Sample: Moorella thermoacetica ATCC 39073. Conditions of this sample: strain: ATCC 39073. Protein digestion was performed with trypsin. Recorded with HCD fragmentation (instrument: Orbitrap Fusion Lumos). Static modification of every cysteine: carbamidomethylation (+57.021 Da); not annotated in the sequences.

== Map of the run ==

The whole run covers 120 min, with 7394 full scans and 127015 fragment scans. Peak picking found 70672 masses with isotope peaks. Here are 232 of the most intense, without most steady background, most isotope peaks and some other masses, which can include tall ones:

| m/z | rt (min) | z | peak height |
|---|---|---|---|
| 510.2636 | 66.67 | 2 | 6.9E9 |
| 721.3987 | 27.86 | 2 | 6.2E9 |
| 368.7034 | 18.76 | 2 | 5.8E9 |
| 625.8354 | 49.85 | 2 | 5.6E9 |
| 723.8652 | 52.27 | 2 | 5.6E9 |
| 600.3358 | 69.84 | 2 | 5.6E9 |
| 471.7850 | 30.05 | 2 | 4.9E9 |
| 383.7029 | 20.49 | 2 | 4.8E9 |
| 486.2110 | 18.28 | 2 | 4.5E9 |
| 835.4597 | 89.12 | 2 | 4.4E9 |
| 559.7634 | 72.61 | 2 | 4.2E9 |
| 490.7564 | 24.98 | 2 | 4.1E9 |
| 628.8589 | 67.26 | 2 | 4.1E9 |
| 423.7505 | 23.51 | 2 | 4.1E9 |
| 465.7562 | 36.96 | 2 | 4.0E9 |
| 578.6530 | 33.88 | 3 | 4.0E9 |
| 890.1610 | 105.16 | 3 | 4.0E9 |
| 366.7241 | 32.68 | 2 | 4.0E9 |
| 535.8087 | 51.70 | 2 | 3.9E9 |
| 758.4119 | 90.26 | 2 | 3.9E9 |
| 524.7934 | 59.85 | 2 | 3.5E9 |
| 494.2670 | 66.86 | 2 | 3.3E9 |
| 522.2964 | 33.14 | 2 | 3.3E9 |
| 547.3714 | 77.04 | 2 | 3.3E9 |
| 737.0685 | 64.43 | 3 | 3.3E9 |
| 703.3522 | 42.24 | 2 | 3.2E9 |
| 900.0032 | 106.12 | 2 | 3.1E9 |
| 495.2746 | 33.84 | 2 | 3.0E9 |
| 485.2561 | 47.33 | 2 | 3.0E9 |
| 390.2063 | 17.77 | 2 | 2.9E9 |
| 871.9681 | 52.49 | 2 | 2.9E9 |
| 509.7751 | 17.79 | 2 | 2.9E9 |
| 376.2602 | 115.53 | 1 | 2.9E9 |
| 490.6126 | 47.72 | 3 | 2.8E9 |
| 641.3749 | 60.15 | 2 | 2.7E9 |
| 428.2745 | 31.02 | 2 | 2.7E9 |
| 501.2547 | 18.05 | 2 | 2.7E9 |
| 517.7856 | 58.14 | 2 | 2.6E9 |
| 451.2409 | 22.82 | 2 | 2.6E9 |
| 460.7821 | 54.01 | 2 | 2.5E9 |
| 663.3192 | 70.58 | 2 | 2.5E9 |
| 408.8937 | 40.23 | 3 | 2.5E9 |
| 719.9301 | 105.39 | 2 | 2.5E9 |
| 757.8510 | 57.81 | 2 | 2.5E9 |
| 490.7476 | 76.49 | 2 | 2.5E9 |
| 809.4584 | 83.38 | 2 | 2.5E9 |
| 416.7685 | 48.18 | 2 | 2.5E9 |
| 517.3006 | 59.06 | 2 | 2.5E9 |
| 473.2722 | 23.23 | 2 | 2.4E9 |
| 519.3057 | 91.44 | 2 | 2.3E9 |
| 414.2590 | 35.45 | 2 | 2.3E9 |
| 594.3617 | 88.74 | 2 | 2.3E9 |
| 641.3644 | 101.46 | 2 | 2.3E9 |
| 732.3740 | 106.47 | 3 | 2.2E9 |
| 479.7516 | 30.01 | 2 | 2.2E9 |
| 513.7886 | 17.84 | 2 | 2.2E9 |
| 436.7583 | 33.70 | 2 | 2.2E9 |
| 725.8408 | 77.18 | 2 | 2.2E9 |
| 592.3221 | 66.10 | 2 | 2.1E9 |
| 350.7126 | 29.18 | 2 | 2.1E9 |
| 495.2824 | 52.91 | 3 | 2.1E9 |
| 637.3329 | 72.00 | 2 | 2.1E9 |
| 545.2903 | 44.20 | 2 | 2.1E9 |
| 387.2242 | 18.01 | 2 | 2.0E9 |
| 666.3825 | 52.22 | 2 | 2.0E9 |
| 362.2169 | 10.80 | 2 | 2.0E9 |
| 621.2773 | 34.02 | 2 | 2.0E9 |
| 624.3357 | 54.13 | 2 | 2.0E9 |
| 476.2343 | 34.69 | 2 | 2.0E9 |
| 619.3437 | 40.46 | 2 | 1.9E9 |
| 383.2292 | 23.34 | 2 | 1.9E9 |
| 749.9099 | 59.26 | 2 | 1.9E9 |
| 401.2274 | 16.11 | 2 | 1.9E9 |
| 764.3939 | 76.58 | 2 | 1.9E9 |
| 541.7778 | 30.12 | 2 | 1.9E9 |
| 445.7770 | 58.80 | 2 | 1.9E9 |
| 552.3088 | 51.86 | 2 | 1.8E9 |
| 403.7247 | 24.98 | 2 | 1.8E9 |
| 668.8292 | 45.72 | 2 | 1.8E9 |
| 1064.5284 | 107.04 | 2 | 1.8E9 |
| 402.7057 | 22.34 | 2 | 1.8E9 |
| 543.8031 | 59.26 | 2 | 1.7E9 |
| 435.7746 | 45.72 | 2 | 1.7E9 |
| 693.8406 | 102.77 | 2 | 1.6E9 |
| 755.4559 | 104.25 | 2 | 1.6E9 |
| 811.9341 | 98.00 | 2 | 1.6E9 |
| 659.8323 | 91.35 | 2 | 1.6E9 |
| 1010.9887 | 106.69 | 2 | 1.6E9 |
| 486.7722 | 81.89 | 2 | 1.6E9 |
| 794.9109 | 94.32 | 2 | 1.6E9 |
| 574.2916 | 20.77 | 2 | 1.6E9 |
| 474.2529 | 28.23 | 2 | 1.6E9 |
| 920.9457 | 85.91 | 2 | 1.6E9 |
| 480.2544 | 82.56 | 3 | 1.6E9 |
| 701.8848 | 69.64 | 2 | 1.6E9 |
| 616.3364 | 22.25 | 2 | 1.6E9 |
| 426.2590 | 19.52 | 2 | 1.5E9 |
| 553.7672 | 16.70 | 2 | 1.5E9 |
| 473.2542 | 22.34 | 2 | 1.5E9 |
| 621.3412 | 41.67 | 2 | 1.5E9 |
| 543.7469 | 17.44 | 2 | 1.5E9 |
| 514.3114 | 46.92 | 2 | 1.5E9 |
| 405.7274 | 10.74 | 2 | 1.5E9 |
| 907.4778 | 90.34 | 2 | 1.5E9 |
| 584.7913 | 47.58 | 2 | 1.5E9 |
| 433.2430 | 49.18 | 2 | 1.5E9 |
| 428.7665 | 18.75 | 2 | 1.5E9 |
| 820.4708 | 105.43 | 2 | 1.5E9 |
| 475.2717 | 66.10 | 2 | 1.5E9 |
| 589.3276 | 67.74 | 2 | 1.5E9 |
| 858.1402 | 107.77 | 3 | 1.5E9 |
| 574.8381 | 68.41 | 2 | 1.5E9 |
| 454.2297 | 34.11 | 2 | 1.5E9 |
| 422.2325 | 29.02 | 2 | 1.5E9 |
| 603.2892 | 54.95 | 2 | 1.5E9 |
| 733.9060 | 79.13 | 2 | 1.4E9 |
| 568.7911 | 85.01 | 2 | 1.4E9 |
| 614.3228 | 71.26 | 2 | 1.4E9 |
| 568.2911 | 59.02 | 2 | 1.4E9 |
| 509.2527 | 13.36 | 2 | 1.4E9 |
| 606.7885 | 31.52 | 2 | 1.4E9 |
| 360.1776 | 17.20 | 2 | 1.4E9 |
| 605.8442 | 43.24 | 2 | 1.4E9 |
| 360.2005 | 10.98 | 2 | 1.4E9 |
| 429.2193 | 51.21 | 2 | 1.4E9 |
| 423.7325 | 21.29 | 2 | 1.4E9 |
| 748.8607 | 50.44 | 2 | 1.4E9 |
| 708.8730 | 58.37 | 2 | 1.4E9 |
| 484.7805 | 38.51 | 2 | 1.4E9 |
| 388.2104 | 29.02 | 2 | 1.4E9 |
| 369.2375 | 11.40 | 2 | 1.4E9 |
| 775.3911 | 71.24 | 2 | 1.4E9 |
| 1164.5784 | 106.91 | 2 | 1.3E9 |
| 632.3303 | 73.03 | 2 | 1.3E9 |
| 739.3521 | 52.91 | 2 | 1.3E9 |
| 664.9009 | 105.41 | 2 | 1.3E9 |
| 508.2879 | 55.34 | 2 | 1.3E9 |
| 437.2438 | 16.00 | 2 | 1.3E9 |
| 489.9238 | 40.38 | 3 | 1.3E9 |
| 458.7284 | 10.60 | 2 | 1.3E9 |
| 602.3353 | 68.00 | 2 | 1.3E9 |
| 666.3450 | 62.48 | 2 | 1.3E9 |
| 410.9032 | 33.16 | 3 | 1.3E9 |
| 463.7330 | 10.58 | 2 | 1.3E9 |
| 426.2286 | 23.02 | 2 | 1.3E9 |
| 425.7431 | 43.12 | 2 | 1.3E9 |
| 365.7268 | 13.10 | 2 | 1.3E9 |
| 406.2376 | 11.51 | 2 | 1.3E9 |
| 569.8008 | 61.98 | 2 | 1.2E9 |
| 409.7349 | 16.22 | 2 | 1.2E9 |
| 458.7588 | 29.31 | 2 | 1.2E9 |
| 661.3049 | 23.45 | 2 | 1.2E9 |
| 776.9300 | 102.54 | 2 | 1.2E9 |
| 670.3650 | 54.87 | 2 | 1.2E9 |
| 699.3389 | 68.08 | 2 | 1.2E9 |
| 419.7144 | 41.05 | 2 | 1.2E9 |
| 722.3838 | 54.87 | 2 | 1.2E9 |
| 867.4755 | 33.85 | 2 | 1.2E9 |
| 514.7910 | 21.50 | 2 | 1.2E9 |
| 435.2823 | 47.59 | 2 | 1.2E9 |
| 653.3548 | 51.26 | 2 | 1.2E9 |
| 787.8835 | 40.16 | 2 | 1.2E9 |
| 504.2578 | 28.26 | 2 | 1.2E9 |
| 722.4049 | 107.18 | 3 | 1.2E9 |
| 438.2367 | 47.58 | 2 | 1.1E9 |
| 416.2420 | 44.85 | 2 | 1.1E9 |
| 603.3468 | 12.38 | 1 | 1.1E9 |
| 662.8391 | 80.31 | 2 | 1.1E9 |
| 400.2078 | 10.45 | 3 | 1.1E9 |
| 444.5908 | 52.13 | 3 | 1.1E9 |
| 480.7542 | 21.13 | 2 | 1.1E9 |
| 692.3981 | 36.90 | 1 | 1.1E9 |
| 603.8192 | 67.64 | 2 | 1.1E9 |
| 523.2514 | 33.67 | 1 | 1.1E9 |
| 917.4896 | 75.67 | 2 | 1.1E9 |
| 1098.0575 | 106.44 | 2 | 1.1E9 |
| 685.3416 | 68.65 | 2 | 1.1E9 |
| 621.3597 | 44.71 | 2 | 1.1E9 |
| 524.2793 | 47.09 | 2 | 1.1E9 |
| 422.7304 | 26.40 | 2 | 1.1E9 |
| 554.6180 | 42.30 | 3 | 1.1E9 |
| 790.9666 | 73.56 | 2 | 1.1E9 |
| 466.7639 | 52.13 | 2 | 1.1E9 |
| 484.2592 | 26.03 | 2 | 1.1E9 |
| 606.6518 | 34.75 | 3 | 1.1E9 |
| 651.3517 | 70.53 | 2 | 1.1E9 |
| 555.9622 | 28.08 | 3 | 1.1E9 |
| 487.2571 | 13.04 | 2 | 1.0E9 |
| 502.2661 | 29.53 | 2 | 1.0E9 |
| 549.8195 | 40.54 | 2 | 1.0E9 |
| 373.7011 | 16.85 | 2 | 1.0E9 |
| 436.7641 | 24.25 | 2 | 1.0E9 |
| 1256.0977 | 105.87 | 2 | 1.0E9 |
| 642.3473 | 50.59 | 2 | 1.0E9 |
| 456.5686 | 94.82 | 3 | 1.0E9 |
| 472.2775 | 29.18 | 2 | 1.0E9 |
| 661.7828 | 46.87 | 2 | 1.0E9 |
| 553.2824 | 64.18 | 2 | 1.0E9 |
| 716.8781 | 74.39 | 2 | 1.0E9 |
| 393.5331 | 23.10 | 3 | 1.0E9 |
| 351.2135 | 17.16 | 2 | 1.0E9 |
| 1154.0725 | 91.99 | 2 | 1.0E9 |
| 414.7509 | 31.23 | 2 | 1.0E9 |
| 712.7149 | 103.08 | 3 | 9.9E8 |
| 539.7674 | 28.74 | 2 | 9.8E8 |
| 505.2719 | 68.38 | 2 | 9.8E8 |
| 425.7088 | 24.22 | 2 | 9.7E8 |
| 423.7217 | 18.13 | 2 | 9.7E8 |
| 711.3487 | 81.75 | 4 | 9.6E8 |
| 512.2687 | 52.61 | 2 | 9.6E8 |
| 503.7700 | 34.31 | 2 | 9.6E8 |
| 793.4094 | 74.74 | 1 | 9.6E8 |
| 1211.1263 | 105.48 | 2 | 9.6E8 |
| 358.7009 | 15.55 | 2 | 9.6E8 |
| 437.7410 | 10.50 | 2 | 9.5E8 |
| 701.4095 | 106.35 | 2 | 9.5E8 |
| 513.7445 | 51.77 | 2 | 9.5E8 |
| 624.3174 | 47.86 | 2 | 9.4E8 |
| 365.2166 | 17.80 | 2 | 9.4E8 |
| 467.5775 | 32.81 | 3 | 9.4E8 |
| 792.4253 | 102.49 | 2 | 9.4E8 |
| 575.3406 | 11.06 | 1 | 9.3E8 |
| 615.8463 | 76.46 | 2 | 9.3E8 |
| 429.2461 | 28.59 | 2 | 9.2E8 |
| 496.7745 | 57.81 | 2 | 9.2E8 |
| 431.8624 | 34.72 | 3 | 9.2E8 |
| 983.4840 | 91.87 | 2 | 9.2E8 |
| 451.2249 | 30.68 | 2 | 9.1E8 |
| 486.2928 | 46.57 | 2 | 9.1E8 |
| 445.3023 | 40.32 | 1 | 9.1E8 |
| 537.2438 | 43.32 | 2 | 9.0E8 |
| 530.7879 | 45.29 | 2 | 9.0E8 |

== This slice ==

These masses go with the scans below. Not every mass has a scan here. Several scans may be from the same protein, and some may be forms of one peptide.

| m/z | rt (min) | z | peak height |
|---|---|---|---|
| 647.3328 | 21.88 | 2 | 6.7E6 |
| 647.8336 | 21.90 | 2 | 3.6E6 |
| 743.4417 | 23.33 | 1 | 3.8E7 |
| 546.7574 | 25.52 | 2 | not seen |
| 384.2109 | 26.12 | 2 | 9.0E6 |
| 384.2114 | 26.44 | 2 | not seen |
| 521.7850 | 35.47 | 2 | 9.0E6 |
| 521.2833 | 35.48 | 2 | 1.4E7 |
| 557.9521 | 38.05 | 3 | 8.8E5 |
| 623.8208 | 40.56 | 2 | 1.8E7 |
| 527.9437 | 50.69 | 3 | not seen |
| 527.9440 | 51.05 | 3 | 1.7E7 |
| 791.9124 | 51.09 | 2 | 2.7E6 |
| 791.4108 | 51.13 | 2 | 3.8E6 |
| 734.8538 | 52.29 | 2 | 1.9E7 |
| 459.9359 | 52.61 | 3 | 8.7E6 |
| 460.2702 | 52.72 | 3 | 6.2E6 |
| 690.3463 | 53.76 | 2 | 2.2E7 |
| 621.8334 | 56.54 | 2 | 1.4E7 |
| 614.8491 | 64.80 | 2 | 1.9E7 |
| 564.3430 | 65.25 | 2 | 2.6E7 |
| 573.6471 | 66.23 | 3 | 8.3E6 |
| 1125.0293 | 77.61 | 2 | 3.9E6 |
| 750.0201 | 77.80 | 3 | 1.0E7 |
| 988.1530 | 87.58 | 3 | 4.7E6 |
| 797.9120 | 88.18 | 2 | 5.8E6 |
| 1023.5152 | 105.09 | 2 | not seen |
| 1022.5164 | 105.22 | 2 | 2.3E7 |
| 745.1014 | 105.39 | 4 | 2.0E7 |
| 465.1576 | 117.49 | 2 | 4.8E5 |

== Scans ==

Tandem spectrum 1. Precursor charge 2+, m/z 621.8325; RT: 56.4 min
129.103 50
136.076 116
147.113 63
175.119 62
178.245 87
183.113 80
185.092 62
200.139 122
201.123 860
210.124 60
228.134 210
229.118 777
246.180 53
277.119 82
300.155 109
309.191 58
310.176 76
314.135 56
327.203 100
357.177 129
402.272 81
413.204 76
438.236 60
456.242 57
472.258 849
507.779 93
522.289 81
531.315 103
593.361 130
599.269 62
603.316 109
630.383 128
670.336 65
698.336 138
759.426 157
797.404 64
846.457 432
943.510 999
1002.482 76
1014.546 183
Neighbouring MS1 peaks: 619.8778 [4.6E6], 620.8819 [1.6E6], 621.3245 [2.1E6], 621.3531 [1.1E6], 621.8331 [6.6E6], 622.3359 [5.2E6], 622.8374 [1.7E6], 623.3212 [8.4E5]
Identified fragments: {"y1-H2O": 129.103, "y1": 147.113, "int PS": 185.092, "a2": 201.123, "b2": 229.118, "y2": 246.180, "b3": 300.155, "int PSE": 314.135, "y4": 402.272, "int PSEV": 413.204, "y9^2": 472.258, "y10^2": 507.779, "y5": 531.315, "int PSEVEG": 599.269, "y6": 630.383, "y7": 759.426, "y8": 846.457, "y9": 943.510, "y10": 1014.546}
Sequences that fit:
1) DLAPSEVEGVVK (99%)
From: Type II secretion system protein E (Moth_0324, Q2RLN1)

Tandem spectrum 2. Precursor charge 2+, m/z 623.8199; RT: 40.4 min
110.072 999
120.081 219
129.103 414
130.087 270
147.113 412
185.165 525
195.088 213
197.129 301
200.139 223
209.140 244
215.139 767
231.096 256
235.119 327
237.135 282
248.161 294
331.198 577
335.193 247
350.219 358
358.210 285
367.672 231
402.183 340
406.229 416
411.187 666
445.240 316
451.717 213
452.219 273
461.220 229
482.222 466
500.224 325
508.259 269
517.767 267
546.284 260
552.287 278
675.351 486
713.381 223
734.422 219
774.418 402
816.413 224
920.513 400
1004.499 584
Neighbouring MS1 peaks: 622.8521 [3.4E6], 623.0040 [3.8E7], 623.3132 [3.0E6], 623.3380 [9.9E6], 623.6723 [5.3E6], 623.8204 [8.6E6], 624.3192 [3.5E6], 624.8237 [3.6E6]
Identified fragments: {"y1-H2O": 129.103, "y1-NH3": 130.087, "y1": 147.113, "a2": 215.139, "y3": 331.198, "y4": 445.240, "y6": 675.351, "y7": 774.418}
Sequences that fit:
1) EITEVMVNPSK (99%)
From: Type II secretion system protein E (Moth_0324, Q2RLN1)

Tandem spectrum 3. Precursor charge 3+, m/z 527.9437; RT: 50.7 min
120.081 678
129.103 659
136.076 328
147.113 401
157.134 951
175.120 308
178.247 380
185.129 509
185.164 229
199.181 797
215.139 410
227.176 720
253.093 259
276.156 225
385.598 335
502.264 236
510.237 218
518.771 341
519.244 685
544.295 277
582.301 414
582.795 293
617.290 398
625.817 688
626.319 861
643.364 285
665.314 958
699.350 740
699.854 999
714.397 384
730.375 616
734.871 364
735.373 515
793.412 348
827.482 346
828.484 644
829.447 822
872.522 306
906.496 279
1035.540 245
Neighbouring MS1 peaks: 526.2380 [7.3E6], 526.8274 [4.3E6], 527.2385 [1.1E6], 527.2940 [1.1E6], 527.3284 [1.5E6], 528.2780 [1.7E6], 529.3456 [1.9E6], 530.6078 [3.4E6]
Identified fragments: {"F immonium": 120.081, "y1-H2O": 129.103, "Y immonium": 136.076, "y1": 147.113, "a2": 157.134, "b2": 185.129, "y2": 276.156, "y10^2": 582.301, "y11^2": 625.817, "y11^2 M+1": 626.319, "y5": 665.314, "y12^2": 699.350, "y12^2 M+1": 699.854, "y13^2": 734.871, "y13^2 M+1": 735.373, "y6": 793.412, "y7": 906.496, "y8": 1035.540}
Sequences that fit:
1) LAFSGAELKPEYEK (99%)
From: Type II secretion system protein E (Moth_0324, Q2RLN1)

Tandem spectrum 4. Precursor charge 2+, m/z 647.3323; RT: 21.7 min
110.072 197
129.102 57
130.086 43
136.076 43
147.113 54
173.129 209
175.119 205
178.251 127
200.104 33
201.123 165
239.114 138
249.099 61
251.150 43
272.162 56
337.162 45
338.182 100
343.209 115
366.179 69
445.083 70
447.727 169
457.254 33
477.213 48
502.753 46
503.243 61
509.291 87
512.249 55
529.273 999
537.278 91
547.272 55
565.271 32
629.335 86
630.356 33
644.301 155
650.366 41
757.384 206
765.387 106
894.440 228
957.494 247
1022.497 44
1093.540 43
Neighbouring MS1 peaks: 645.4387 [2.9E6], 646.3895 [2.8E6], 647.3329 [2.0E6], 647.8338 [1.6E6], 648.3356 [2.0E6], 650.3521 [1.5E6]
Identified fragments: {"H immonium": 110.072, "a2": 173.129, "y1": 175.119, "int AQ": 200.104, "b2": 201.123, "int HI": 251.150, "b3": 272.162, "int AQH": 337.162, "int HID": 366.179, "y7^2": 447.727, "y8-H2O^2": 502.753, "y8-NH3^2": 503.243, "y4-NH3": 512.249, "y4": 529.273, "b5": 537.278, "y9^2": 547.272, "y5": 644.301, "b6": 650.366, "y6": 757.384, "b7": 765.387, "y7": 894.440, "y8": 1022.497, "y9": 1093.540}
Sequences that fit:
1) SLAQHIDPQER (99%)
From: Type II secretion system protein E (Moth_0324, Q2RLN1)

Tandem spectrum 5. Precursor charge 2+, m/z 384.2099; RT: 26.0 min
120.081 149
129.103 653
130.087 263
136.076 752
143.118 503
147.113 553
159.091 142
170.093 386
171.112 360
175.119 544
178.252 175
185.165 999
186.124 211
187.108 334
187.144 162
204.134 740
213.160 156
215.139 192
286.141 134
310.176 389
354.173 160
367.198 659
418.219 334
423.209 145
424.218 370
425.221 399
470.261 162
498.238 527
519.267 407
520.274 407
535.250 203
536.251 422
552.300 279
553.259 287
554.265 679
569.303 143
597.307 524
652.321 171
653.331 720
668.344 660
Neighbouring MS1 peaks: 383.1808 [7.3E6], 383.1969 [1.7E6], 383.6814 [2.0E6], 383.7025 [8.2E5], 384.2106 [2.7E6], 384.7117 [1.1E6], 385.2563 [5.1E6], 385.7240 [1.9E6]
Identified fragments: {"y1-H2O": 129.103, "y1-NH3": 130.087, "Y immonium": 136.076, "a2": 143.118, "y1": 147.113, "b2": 171.112, "y2": 310.176, "y3": 367.198, "y4": 498.238, "y5": 597.307, "y6": 668.344}
Sequences that fit:
1) VAVMGYK (99%)
From: Type II secretion system protein E (Moth_0324, Q2RLN1)

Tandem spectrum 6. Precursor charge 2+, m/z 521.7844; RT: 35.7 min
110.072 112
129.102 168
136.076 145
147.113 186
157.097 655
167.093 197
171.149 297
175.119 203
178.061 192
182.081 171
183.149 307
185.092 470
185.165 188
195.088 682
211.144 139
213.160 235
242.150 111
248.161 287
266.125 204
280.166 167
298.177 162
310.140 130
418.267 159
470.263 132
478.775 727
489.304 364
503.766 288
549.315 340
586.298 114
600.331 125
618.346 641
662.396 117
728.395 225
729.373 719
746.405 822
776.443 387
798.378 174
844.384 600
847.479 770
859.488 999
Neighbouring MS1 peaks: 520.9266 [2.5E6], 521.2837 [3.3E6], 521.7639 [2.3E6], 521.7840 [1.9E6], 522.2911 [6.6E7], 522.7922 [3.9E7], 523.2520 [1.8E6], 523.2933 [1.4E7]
Identified fragments: {"H immonium": 110.072, "a2": 167.093, "y1": 175.119, "b2": 195.088, "b3": 266.125, "y5": 549.315, "y6": 662.396, "y7": 776.443, "y8": 847.479}
Sequences that fit:
1) GHANIGIFGR as its M+1 isotope (99%)
From: Type II secretion system protein E (Moth_0324, Q2RLN1)

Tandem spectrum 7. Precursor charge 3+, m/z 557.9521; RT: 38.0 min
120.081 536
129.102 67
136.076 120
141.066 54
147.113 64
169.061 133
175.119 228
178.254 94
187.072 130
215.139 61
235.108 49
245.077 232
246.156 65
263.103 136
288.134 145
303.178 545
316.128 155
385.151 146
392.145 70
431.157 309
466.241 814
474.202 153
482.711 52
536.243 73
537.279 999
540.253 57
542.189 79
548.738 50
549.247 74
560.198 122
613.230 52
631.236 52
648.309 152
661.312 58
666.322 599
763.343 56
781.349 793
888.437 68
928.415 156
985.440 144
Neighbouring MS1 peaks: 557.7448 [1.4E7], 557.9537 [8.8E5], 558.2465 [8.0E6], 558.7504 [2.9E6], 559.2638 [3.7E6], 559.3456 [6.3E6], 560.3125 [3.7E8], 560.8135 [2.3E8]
Identified fragments: {"y1": 175.119, "a2": 215.139}
Sequences that fit:
1) EITEVMVNPSKDGPR (60%)
From: Type II secretion system protein E (Moth_0324, Q2RLN1), if the peptide is right

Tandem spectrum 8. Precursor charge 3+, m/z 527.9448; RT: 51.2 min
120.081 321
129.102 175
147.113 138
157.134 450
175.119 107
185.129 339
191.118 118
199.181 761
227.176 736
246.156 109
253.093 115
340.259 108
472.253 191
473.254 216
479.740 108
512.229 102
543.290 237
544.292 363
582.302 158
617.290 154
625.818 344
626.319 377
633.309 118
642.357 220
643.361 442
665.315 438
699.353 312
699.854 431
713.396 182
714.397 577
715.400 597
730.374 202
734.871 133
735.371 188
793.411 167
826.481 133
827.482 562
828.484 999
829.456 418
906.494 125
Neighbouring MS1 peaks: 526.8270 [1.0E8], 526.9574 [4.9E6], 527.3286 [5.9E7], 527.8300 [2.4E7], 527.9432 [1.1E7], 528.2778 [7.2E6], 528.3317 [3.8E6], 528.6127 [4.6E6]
The same precursor as scan 3 and at about the same time. Recurring here: that scan's y1, y5, y6, y7, y10^2, y11^2, y12^2 and y13^2.
Identified fragments: {"F immonium": 120.081, "y1-H2O": 129.102, "y1": 147.113, "a2": 157.134, "b2": 185.129, "y10^2": 582.302, "y11^2": 625.818, "y11^2 M+1": 626.319, "y5": 665.315, "y12^2": 699.353, "y12^2 M+1": 699.854, "y13^2": 734.871, "y13^2 M+1": 735.371, "y6": 793.411, "y7": 906.494}
Sequences that fit:
1) LAFSGAELKPEYEK (99%)
From: Type II secretion system protein E (Moth_0324, Q2RLN1)
Another precursor seems to contribute: ILLAVAPEAR [z=2] - y1 175.119, b2 227.176, y2 246.156, b3 340.259, y4 472.253, y5 543.290, y6 642.357, y7 713.396, y8 826.481

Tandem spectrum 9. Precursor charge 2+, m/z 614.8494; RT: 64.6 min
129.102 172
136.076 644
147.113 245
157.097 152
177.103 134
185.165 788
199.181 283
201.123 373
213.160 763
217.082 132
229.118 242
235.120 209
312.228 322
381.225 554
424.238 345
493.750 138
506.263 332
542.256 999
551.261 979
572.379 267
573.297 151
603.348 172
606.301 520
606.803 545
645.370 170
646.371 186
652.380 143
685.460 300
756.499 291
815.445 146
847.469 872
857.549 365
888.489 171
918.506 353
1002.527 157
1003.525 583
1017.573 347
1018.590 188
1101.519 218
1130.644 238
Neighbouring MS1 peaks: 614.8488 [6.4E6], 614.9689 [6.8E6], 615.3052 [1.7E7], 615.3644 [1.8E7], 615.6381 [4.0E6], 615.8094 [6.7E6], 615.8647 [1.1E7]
Identified fragments: {"a2": 199.181, "y6": 645.370, "y9": 1002.527}
Sequences that fit:
1) IIDELAAQISR (60%)
From: Type II secretion system protein E (Moth_0324, Q2RLN1), if the peptide is right
Another precursor seems to contribute: VGSETALAQIIK [z=2] - y1 147.113, b2 157.097, y5 572.379, y6 685.460, y7 756.499, y8 857.549, y11 1130.644

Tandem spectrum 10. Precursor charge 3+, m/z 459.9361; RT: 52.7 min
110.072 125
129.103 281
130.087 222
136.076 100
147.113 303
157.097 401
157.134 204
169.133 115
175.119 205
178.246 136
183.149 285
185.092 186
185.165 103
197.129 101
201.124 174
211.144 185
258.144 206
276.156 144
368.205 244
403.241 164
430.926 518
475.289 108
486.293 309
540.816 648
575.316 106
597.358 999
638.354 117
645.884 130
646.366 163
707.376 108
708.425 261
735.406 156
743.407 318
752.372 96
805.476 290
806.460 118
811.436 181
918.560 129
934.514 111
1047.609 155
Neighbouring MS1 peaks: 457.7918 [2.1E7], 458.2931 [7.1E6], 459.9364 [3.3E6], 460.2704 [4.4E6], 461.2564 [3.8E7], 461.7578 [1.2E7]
Identified fragments: {"y1-H2O": 129.103, "y1-NH3": 130.087, "y1": 147.113, "a2": 157.097, "int PL-CO": 183.149, "b2": 185.092, "int PL": 211.144, "y2-H2O": 258.144, "y2": 276.156, "y11^3": 430.926, "y4": 486.293, "y9^2": 540.816, "y10^2": 597.358, "y11^2": 645.884, "y7": 811.436}
Sequences that fit:
1) SPLLRPPMPLEK (99%)
From: Type II secretion system protein E (Moth_0324, Q2RLN1)

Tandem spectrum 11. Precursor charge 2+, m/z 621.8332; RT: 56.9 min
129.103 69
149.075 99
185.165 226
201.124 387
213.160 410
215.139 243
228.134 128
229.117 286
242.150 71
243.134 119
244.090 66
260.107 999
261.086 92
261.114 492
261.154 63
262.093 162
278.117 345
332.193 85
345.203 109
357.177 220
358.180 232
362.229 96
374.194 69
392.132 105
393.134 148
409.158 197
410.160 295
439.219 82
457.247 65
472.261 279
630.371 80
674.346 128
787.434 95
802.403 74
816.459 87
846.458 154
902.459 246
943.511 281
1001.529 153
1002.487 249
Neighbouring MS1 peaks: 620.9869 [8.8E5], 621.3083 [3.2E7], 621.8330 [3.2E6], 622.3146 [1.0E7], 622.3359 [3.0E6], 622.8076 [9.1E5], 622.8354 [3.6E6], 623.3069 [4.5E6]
The same precursor as scan 1 and at about the same time. The peaks in common include scan 1's b2, y6, y8, y9 and y9^2.
Identified fragments: {"y1-H2O": 129.103, "a2": 201.124, "b2": 229.117, "y9^2": 472.261, "y6": 630.371, "y8": 846.458, "y9": 943.511}
Sequences that fit:
1) DLAPSEVEGVVK (90%)
From: Type II secretion system protein E (Moth_0324, Q2RLN1)

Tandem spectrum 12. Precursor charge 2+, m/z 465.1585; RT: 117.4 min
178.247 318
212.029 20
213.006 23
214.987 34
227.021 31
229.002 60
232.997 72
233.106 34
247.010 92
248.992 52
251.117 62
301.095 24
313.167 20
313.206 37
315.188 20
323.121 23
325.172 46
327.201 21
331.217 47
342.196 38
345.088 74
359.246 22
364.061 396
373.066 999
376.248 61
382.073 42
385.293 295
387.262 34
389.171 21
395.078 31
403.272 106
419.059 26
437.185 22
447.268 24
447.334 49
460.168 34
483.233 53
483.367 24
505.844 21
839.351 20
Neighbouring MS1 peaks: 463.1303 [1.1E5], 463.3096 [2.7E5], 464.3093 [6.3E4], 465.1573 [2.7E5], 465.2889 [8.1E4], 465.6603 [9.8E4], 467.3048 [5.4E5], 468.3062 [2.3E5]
Identified fragments: none made
Sequences that fit: no peptide assigned

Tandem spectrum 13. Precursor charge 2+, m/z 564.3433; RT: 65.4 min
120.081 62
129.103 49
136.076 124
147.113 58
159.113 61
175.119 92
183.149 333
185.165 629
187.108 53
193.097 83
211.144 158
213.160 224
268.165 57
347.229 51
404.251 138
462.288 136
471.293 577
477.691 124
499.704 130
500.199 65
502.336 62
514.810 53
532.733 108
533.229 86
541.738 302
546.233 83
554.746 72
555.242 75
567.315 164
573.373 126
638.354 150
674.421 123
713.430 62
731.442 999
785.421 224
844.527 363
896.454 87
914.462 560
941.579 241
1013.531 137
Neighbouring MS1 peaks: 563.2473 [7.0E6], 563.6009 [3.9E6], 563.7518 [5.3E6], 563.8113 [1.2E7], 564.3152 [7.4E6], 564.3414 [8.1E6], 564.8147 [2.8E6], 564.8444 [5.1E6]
Identified fragments: {"a2": 159.113, "y1": 175.119, "int PL-CO": 183.149, "b2": 187.108, "int PL": 211.144, "int PLG": 268.165, "y9-H2O^2": 462.288, "y9^2": 471.293, "y4": 502.336, "y10^2": 514.810, "y5": 573.373, "y6": 674.421, "y7-H2O": 713.430, "y7": 731.442, "y8": 844.527, "y9": 941.579}
Sequences that fit:
1) VSPLGTALTIR (99%)
From: Type II secretion system protein E (Moth_0324, Q2RLN1)
Another precursor seems to contribute: IVEFAYGSLK [z=2] - y1 147.113, b2 213.160, y3 347.229, y4 404.251, y5 567.315, y6 638.354, y7 785.421, y8 914.462, y9 1013.531

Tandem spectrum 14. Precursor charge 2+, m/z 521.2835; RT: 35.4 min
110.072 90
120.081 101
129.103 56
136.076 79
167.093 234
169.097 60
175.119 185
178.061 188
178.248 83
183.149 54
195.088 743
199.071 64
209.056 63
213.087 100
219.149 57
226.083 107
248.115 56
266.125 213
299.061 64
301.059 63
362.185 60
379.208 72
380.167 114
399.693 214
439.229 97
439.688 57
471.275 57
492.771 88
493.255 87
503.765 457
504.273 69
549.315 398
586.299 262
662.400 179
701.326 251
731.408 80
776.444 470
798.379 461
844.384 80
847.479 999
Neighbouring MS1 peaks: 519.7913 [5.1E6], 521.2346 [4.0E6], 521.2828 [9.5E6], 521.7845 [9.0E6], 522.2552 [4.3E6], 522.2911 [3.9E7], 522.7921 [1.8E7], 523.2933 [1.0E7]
Identified fragments: {"H immonium": 110.072, "F immonium": 120.081, "a2": 167.093, "y1": 175.119, "b2": 195.088, "b3-H2O": 248.115, "b3": 266.125, "y3-NH3": 362.185, "y3": 379.208, "b4": 380.167, "y9^2": 492.771, "b5": 493.255, "y5": 549.315, "y6": 662.400, "y7": 776.444, "y8": 847.479}
Sequences that fit:
1) GHANIGIFGR (99%)
From: Type II secretion system protein E (Moth_0324, Q2RLN1)
Another precursor seems to contribute: ENPDFTYR [z=2] - y3 439.229, y4 586.299, y5 701.326, y6 798.379

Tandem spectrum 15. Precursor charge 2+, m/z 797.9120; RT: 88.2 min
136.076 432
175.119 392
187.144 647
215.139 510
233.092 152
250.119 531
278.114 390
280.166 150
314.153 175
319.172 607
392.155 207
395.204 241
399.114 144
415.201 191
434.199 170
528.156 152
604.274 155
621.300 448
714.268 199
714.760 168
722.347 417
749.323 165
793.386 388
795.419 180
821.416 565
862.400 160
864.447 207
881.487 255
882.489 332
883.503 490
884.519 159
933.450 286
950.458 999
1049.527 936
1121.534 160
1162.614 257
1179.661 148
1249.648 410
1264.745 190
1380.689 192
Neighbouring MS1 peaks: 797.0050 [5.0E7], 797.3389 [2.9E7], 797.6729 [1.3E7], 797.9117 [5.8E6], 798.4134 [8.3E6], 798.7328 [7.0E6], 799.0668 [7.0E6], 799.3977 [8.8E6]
Identified fragments: {"Y immonium": 136.076, "y1": 175.119, "a2": 187.144, "b2": 215.139, "y3": 395.204, "b4-H2O": 415.201, "y5-NH3": 604.274, "y5": 621.300, "y6": 722.347, "y7": 821.416, "y8": 950.458, "y9": 1049.527, "y10": 1162.614, "y11": 1249.648, "y12": 1380.689}
Sequences that fit:
1) TLMSLVEVTPEGYR (99%)
From: Type II secretion system protein E (Moth_0324, Q2RLN1)

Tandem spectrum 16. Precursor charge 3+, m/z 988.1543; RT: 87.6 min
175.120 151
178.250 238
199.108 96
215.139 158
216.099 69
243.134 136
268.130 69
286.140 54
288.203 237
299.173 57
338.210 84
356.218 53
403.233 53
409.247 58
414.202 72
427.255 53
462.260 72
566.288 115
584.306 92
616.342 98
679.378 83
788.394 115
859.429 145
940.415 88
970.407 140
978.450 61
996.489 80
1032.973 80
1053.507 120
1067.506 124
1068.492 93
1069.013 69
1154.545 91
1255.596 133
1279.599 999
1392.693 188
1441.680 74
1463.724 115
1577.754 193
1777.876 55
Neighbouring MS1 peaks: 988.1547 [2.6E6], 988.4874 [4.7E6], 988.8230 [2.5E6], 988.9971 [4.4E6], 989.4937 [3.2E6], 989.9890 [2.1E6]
Identified fragments: {"y1": 175.120, "a2": 215.139, "b2": 243.134, "y2": 288.203, "b3-H2O": 338.210, "b3": 356.218, "y3": 403.233, "b4-H2O": 409.247, "b4": 427.255, "y5": 616.342, "y7": 788.394, "y8": 859.429, "y9": 996.489, "y20^2": 1032.973, "y10": 1053.507, "y21^2": 1068.492, "y11": 1154.545, "y12": 1255.596, "y13": 1441.680}
Sequences that fit:
1) EIIAASQIASSTSGGFWTTGHAGDVNDLR as its M+1 isotope (98%)
From: Type II secretion system protein E (Moth_0324, Q2RLN1)

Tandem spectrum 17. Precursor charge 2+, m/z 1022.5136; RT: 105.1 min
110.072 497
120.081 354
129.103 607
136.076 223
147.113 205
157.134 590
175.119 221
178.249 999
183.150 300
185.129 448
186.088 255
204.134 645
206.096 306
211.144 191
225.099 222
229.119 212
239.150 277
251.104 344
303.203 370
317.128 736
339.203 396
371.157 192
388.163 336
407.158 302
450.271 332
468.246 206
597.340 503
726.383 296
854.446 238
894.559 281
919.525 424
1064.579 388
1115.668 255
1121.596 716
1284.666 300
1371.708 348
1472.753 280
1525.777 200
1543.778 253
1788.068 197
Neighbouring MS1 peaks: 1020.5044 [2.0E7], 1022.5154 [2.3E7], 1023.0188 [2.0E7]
Identified fragments: {"F immonium": 120.081, "y1-H2O": 129.103, "Y immonium": 136.076, "y1": 147.113, "a2": 157.134, "int PL-CO": 183.150, "b2": 185.129, "int GQ": 186.088, "y2": 204.134, "int PL": 211.144, "int SY": 251.104, "y3": 303.203, "int MGQ": 317.128, "int PLQ": 339.203, "int MGQA": 388.163, "y4": 450.271, "int PLQE": 468.246, "y5": 597.340, "y6": 726.383, "y7": 854.446, "y9": 1064.579, "y10": 1121.596, "y11": 1284.666, "y12": 1371.708, "y13": 1472.753, "y14-H2O": 1525.777, "y14": 1543.778}
Sequences that fit:
1) AIMGQATSYGPLQEFFVGK (99%)
From: Type II secretion system protein E (Moth_0324, Q2RLN1)

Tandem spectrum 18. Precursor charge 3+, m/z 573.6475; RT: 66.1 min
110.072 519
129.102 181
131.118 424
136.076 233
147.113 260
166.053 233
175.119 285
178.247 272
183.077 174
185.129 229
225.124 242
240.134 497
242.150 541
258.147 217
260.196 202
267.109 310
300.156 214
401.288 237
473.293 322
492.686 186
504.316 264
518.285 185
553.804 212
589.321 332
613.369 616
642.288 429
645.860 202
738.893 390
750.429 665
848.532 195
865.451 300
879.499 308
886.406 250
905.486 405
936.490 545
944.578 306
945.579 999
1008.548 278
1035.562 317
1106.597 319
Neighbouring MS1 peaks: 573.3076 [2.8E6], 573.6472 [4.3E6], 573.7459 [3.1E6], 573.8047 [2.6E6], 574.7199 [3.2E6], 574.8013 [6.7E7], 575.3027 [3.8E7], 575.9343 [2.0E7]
Identified fragments: {"H immonium": 110.072, "y1": 175.119, "int LA": 185.129, "b2-NH3": 225.124, "b2": 242.150, "int GEL": 300.156, "y3": 401.288, "y9^2": 518.285, "y10^2": 553.804, "y11^2": 589.321, "y5": 613.369, "y12^2": 645.860, "y14^2": 738.893, "y6": 750.429, "y7": 865.451, "y8": 936.490, "y9": 1035.562, "y10": 1106.597}
Sequences that fit:
1) LQGELAAVADHPDILR as its M+1 isotope (90%)
From: Rad50/SbcC-type AAA domain-containing protein (Moth_0480, Q2RL79)
Another precursor seems to contribute: HEVEFPFLK [z=2] - y1 147.113, y2 260.196, b2 267.109, y4 504.316, b5 642.288, y7 879.499, b7 886.406, y8 1008.548

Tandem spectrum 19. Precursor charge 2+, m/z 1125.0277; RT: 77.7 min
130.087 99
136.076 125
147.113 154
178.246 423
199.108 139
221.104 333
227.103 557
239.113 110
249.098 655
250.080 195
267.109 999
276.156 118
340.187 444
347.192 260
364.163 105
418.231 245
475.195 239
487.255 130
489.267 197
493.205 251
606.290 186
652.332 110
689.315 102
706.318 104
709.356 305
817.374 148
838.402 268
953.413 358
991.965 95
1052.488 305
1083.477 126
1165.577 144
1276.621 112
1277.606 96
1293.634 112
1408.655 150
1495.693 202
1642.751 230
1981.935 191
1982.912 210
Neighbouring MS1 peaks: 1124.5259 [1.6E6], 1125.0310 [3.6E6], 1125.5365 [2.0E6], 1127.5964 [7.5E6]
Identified fragments: {"y1-NH3": 130.087, "Y immonium": 136.076, "y1": 147.113, "int PE-CO": 199.108, "int PE": 227.103, "a2": 239.113, "b2-H2O": 249.098, "b2": 267.109, "y2": 276.156, "int PEI": 340.187, "y3": 347.192, "b3": 364.163, "y4": 418.231, "b4-H2O": 475.195, "int PEIF": 487.255, "y5": 489.267, "b4": 493.205, "b5": 606.290, "y6": 652.332, "int PEIFSD": 689.315, "y7": 709.356, "y8": 838.402, "y9": 953.413, "y10": 1052.488, "b9": 1083.477, "y11": 1165.577, "y12-NH3": 1276.621, "b11-H2O": 1277.606, "y12": 1293.634, "y13": 1408.655, "y14": 1495.693, "y15": 1642.751, "y18": 1981.935}
Sequences that fit:
1) EHPEIFSDQLVDEGYAAAEK as its M+1 isotope (99%)
From: Type II secretion system protein E (Moth_0324, Q2RLN1)

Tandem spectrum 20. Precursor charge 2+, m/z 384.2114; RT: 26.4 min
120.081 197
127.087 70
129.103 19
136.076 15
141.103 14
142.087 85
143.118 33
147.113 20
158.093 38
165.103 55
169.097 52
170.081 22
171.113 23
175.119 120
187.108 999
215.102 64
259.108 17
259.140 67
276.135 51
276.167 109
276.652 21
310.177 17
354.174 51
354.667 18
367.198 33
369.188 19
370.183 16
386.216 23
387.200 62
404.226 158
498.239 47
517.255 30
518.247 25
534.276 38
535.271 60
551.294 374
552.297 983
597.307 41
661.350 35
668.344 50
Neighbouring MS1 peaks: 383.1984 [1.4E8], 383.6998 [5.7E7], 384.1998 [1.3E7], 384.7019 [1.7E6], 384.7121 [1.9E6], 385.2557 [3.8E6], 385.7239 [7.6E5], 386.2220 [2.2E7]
The same precursor as scan 5 and at about the same time. Recurring here: scan 5's b2, y1, y2, y3, y4, y5 and y6.
Identified fragments: {"y1-H2O": 129.103, "Y immonium": 136.076, "a2": 143.118, "y1": 147.113, "b2": 171.113, "y2": 310.177, "y3": 367.198, "y4": 498.239, "y5": 597.307, "y6": 668.344}
Sequences that fit:
1) VAVMGYK (90%)
From: Type II secretion system protein E (Moth_0324, Q2RLN1)

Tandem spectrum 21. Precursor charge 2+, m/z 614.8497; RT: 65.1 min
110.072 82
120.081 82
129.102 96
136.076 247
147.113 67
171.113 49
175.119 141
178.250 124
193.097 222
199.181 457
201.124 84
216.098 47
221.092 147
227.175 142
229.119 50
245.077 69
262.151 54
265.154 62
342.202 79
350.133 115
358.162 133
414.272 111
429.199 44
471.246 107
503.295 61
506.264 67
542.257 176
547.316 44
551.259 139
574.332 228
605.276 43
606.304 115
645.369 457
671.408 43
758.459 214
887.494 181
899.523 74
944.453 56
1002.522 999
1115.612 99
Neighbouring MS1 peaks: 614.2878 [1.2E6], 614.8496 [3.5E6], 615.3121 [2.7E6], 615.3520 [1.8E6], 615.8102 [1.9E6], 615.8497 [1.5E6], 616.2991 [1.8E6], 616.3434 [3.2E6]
Identified fragments: {"y1": 175.119, "a2": 199.181, "int IS": 201.124, "b2": 227.175, "int ID": 229.119, "int DE": 245.077, "y2": 262.151, "b3": 342.202, "int IDE": 358.162, "int DELA": 429.199, "b4": 471.246, "y4": 503.295, "y5": 574.332, "y6": 645.369, "y7": 758.459, "y8": 887.494, "y9": 1002.522, "y10": 1115.612}
Sequences that fit:
1) IIDELAAQISR (99%)
From: Type II secretion system protein E (Moth_0324, Q2RLN1)

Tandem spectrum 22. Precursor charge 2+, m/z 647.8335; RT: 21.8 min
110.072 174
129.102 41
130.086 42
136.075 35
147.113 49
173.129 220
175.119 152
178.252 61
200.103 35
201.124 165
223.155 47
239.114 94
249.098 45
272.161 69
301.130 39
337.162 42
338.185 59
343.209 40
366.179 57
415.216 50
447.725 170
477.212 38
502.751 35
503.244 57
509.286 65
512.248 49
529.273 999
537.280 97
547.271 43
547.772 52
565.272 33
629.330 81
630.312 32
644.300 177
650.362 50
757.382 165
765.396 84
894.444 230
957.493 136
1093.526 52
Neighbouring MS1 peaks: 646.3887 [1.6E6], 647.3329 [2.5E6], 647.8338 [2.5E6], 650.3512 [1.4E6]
Identified fragments: {"H immonium": 110.072, "a2": 173.129, "y1": 175.119, "int AQ": 200.103, "b2": 201.124, "b3": 272.161, "int AQH": 337.162, "int HID": 366.179, "y7^2": 447.725, "y8-H2O^2": 502.751, "y8-NH3^2": 503.244, "a5": 509.286, "y4-NH3": 512.248, "y4": 529.273, "b5": 537.280, "y9^2": 547.271, "y9^2 M+1": 547.772, "y5": 644.300, "b6": 650.362, "y6": 757.382, "b7": 765.396, "y7": 894.444}
Sequences that fit:
1) SLAQHIDPQER as its M+1 isotope (99%)
From: Type II secretion system protein E (Moth_0324, Q2RLN1)

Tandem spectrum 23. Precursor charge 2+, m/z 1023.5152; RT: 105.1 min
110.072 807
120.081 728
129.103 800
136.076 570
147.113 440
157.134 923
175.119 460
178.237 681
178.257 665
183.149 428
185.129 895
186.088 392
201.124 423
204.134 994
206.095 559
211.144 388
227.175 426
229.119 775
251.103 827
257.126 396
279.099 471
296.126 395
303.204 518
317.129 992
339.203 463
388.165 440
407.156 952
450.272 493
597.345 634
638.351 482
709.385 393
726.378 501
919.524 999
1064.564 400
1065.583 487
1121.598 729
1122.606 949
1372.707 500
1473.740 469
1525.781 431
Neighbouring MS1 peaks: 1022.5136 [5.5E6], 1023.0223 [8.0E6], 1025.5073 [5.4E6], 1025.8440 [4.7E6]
Identified fragments: {"F immonium": 120.081, "y1-H2O": 129.103, "Y immonium": 136.076, "y1": 147.113, "a2": 157.134, "b2": 185.129, "y2": 204.134, "int GQA": 257.126, "y3": 303.204, "int MGQ": 317.129, "int PLQ": 339.203, "int MGQA": 388.165, "y4": 450.272, "y5": 597.345, "y6": 726.378, "y9": 1064.564, "y10": 1121.598, "y10 M+1": 1122.606, "y14-H2O": 1525.781}
Sequences that fit:
1) AIMGQATSYGPLQEFFVGK as its M+2 isotope (95%)
From: Type II secretion system protein E (Moth_0324, Q2RLN1)

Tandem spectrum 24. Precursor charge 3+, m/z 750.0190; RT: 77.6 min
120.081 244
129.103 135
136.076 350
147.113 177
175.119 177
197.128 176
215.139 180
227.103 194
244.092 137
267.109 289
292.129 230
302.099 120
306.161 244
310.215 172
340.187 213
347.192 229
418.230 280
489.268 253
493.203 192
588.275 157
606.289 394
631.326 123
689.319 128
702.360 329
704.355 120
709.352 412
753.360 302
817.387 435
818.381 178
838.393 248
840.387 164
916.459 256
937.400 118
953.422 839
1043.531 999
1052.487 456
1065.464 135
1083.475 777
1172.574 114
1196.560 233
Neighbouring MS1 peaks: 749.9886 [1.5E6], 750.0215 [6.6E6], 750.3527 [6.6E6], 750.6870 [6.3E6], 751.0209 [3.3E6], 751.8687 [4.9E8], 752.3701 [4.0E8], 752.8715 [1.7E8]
Identified fragments: {"F immonium": 120.081, "y1-H2O": 129.103, "Y immonium": 136.076, "y1": 147.113, "int PE": 227.103, "int DQ": 244.092, "b2": 267.109, "int DEG": 302.099, "int PEI": 340.187, "y3": 347.192, "y4": 418.230, "y5": 489.268, "b4": 493.203, "b5-H2O": 588.275, "b5": 606.289, "int PEIFSD": 689.319, "y7": 709.352, "b6": 753.360, "y8": 838.393, "b7": 840.387, "b8-H2O": 937.400, "y9": 953.422, "y10": 1052.487, "b9-H2O": 1065.464, "b9": 1083.475, "b10": 1196.560}
Sequences that fit:
1) EHPEIFSDQLVDEGYAAAEK (99%)
From: Type II secretion system protein E (Moth_0324, Q2RLN1)
Another precursor seems to contribute: GFSYQVDAPLDMR [z=2] - y1 175.119, b3 292.129, y2 306.161, y5 631.326, y6 702.360, y7 817.387, y8 916.459

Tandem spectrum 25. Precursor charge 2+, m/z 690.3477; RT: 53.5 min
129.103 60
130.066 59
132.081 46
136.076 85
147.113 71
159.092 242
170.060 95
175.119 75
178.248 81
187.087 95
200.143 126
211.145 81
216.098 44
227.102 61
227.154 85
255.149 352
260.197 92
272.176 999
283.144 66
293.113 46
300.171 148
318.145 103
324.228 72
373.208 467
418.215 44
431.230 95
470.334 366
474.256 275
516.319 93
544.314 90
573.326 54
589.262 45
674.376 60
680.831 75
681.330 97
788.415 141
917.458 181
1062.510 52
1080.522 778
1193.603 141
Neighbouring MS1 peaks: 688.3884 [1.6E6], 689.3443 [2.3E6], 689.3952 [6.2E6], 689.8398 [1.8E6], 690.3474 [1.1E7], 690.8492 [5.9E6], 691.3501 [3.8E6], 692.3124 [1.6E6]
Identified fragments: {"y1-H2O": 129.103, "Y immonium": 136.076, "y1": 147.113, "W immonium": 159.092, "int NT": 216.098, "int PE": 227.102, "a2": 272.176, "int YE": 293.113, "b2": 300.171, "y3": 373.208, "y4": 474.256, "y5": 573.326, "y6": 674.376, "y7": 788.415, "y8": 917.458, "y9-H2O": 1062.510, "y9": 1080.522, "y10": 1193.603}
Sequences that fit:
1) WIYENTVTPEK (99%)
From: Type II secretion system protein E (Moth_0324, Q2RLN1)

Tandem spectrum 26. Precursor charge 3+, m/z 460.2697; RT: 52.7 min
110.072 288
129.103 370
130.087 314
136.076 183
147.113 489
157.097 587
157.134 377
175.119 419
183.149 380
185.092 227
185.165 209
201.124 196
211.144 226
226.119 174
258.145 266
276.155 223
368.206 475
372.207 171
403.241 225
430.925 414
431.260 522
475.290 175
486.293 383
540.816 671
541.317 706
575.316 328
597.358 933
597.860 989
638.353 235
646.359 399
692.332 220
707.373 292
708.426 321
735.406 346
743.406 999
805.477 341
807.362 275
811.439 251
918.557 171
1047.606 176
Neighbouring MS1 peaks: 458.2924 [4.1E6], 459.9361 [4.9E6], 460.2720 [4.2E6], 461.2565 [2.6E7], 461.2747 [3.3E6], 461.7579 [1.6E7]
Identified fragments: {"y1-H2O": 129.103, "y1-NH3": 130.087, "y1": 147.113, "a2": 157.097, "b2": 185.092, "y2-H2O": 258.145, "y2": 276.155, "y11^3": 430.925, "y11^3 M+1": 431.260, "y4": 486.293, "y9^2": 540.816, "y9^2 M+1": 541.317, "y10^2": 597.358, "y10^2 M+1": 597.860, "y7": 811.439}
Sequences that fit:
1) SPLLRPPMPLEK as its M+1 isotope (99%)
From: Type II secretion system protein E (Moth_0324, Q2RLN1)

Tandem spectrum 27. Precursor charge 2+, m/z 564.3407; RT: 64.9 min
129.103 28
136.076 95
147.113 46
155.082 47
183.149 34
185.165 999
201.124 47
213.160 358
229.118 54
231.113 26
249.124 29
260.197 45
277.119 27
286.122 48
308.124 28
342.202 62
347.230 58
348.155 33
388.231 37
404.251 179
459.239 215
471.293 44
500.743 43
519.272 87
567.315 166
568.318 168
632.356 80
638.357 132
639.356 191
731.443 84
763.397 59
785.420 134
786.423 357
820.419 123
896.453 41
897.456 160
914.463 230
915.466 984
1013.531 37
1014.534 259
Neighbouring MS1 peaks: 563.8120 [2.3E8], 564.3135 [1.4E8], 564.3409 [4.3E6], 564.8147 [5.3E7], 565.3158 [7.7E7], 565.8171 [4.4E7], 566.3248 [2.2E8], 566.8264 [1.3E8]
Identified fragments: {"y9^2": 471.293, "y7": 731.443}
Sequences that fit:
1) VSPLGTALTIR (60%)
From: Type II secretion system protein E (Moth_0324, Q2RLN1), if the peptide is right
Another precursor seems to contribute: IVEFAYGSLK [z=2] - y1 147.113, b2 213.160, y2 260.197, b3 342.202, y3 347.230, y4 404.251, y5 567.315, y7 785.420, y8 914.463, y9 1013.531

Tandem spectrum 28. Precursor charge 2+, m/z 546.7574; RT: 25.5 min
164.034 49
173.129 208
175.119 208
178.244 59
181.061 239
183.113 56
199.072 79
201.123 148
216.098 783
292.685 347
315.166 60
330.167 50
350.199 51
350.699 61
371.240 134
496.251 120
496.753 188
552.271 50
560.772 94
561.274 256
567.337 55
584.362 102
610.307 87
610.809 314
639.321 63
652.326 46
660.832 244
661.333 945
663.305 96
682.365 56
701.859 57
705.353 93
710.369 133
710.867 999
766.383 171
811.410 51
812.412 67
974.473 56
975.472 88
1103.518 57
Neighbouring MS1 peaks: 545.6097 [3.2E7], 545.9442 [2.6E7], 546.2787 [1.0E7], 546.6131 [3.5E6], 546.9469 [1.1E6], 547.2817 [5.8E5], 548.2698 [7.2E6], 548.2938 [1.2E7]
Identified fragments: none made
Sequences that fit: no reliable match

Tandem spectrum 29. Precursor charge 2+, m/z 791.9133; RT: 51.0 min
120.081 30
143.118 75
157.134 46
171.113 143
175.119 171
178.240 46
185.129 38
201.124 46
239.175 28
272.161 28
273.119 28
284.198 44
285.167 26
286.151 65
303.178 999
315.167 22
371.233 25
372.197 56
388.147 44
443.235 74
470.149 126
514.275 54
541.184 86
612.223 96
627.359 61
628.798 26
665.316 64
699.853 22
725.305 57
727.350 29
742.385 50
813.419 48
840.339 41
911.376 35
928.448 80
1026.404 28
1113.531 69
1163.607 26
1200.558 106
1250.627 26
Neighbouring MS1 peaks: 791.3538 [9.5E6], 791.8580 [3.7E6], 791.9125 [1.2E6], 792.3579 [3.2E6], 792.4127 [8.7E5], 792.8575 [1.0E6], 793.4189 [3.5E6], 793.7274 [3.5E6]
Identified fragments: {"F immonium": 120.081, "a2": 157.134, "b2": 185.129, "y5": 665.316, "y10": 1163.607, "y11": 1250.627}
Sequences that fit:
1) LAFSGAELKPEYEK as its M+1 isotope (70%)
From: Type II secretion system protein E (Moth_0324, Q2RLN1), if the peptide is right

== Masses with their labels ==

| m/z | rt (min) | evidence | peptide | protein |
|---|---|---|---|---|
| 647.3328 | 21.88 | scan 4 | SLAQHIDPQER | Type II secretion system protein E (Q2RLN1) |
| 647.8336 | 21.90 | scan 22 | SLAQHIDPQER as its M+1 isotope | Type II secretion system protein E (Q2RLN1) |
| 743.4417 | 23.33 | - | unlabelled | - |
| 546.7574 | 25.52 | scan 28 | unlabelled | - |
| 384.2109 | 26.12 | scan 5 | VAVMGYK | Type II secretion system protein E (Q2RLN1) |
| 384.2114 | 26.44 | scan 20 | VAVMGYK | Type II secretion system protein E (Q2RLN1) |
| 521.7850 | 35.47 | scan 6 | GHANIGIFGR as its M+1 isotope | Type II secretion system protein E (Q2RLN1) |
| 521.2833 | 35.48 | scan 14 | GHANIGIFGR | Type II secretion system protein E (Q2RLN1) |
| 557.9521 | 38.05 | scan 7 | EITEVMVNPSKDGPR (uncertain) | Type II secretion system protein E (Q2RLN1), if the peptide is right |
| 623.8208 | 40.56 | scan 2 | EITEVMVNPSK | Type II secretion system protein E (Q2RLN1) |
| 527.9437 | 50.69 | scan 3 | LAFSGAELKPEYEK | Type II secretion system protein E (Q2RLN1) |
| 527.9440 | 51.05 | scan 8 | LAFSGAELKPEYEK | Type II secretion system protein E (Q2RLN1) |
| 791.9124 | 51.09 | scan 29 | LAFSGAELKPEYEK as its M+1 isotope (uncertain) | Type II secretion system protein E (Q2RLN1), if the peptide is right |
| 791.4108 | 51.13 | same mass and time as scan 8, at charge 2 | LAFSGAELKPEYEK | Type II secretion system protein E (Q2RLN1) |
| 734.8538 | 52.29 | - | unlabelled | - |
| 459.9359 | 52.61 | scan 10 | SPLLRPPMPLEK | Type II secretion system protein E (Q2RLN1) |
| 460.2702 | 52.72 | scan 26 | SPLLRPPMPLEK as its M+1 isotope | Type II secretion system protein E (Q2RLN1) |
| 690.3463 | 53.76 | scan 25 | WIYENTVTPEK | Type II secretion system protein E (Q2RLN1) |
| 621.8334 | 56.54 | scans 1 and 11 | DLAPSEVEGVVK | Type II secretion system protein E (Q2RLN1) |
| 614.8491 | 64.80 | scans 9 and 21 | IIDELAAQISR | Type II secretion system protein E (Q2RLN1) |
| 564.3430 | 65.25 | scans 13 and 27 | VSPLGTALTIR | Type II secretion system protein E (Q2RLN1) |
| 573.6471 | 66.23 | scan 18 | LQGELAAVADHPDILR as its M+1 isotope | Rad50/SbcC-type AAA domain-containing protein (Q2RL79) |
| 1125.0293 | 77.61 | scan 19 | EHPEIFSDQLVDEGYAAAEK as its M+1 isotope | Type II secretion system protein E (Q2RLN1) |
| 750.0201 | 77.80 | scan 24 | EHPEIFSDQLVDEGYAAAEK | Type II secretion system protein E (Q2RLN1) |
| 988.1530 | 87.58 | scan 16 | EIIAASQIASSTSGGFWTTGHAGDVNDLR as its M+1 isotope | Type II secretion system protein E (Q2RLN1) |
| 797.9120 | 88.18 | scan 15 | TLMSLVEVTPEGYR | Type II secretion system protein E (Q2RLN1) |
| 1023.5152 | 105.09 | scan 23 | AIMGQATSYGPLQEFFVGK as its M+2 isotope | Type II secretion system protein E (Q2RLN1) |
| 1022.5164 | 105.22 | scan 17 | AIMGQATSYGPLQEFFVGK | Type II secretion system protein E (Q2RLN1) |
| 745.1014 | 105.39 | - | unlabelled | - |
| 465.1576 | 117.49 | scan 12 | unlabelled | - |

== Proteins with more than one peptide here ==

- Scans 1, 2, 3, 4, 5, 6, 8, 10, 11, 13, 14, 15, 16, 17, 19, 20, 21, 22, 23, 24, 25 and 26: 14 peptides of Type II secretion system protein E (Moth_0324, Q2RLN1). These scans cover residues 24-54, 65-95, 99-109, 168-185, 187-198, 220-229, 240-250, 308-336, 378-391, 411-421 and 425-438 of its 445 residues. Scans 7, 9, 27 and 29 may belong here too.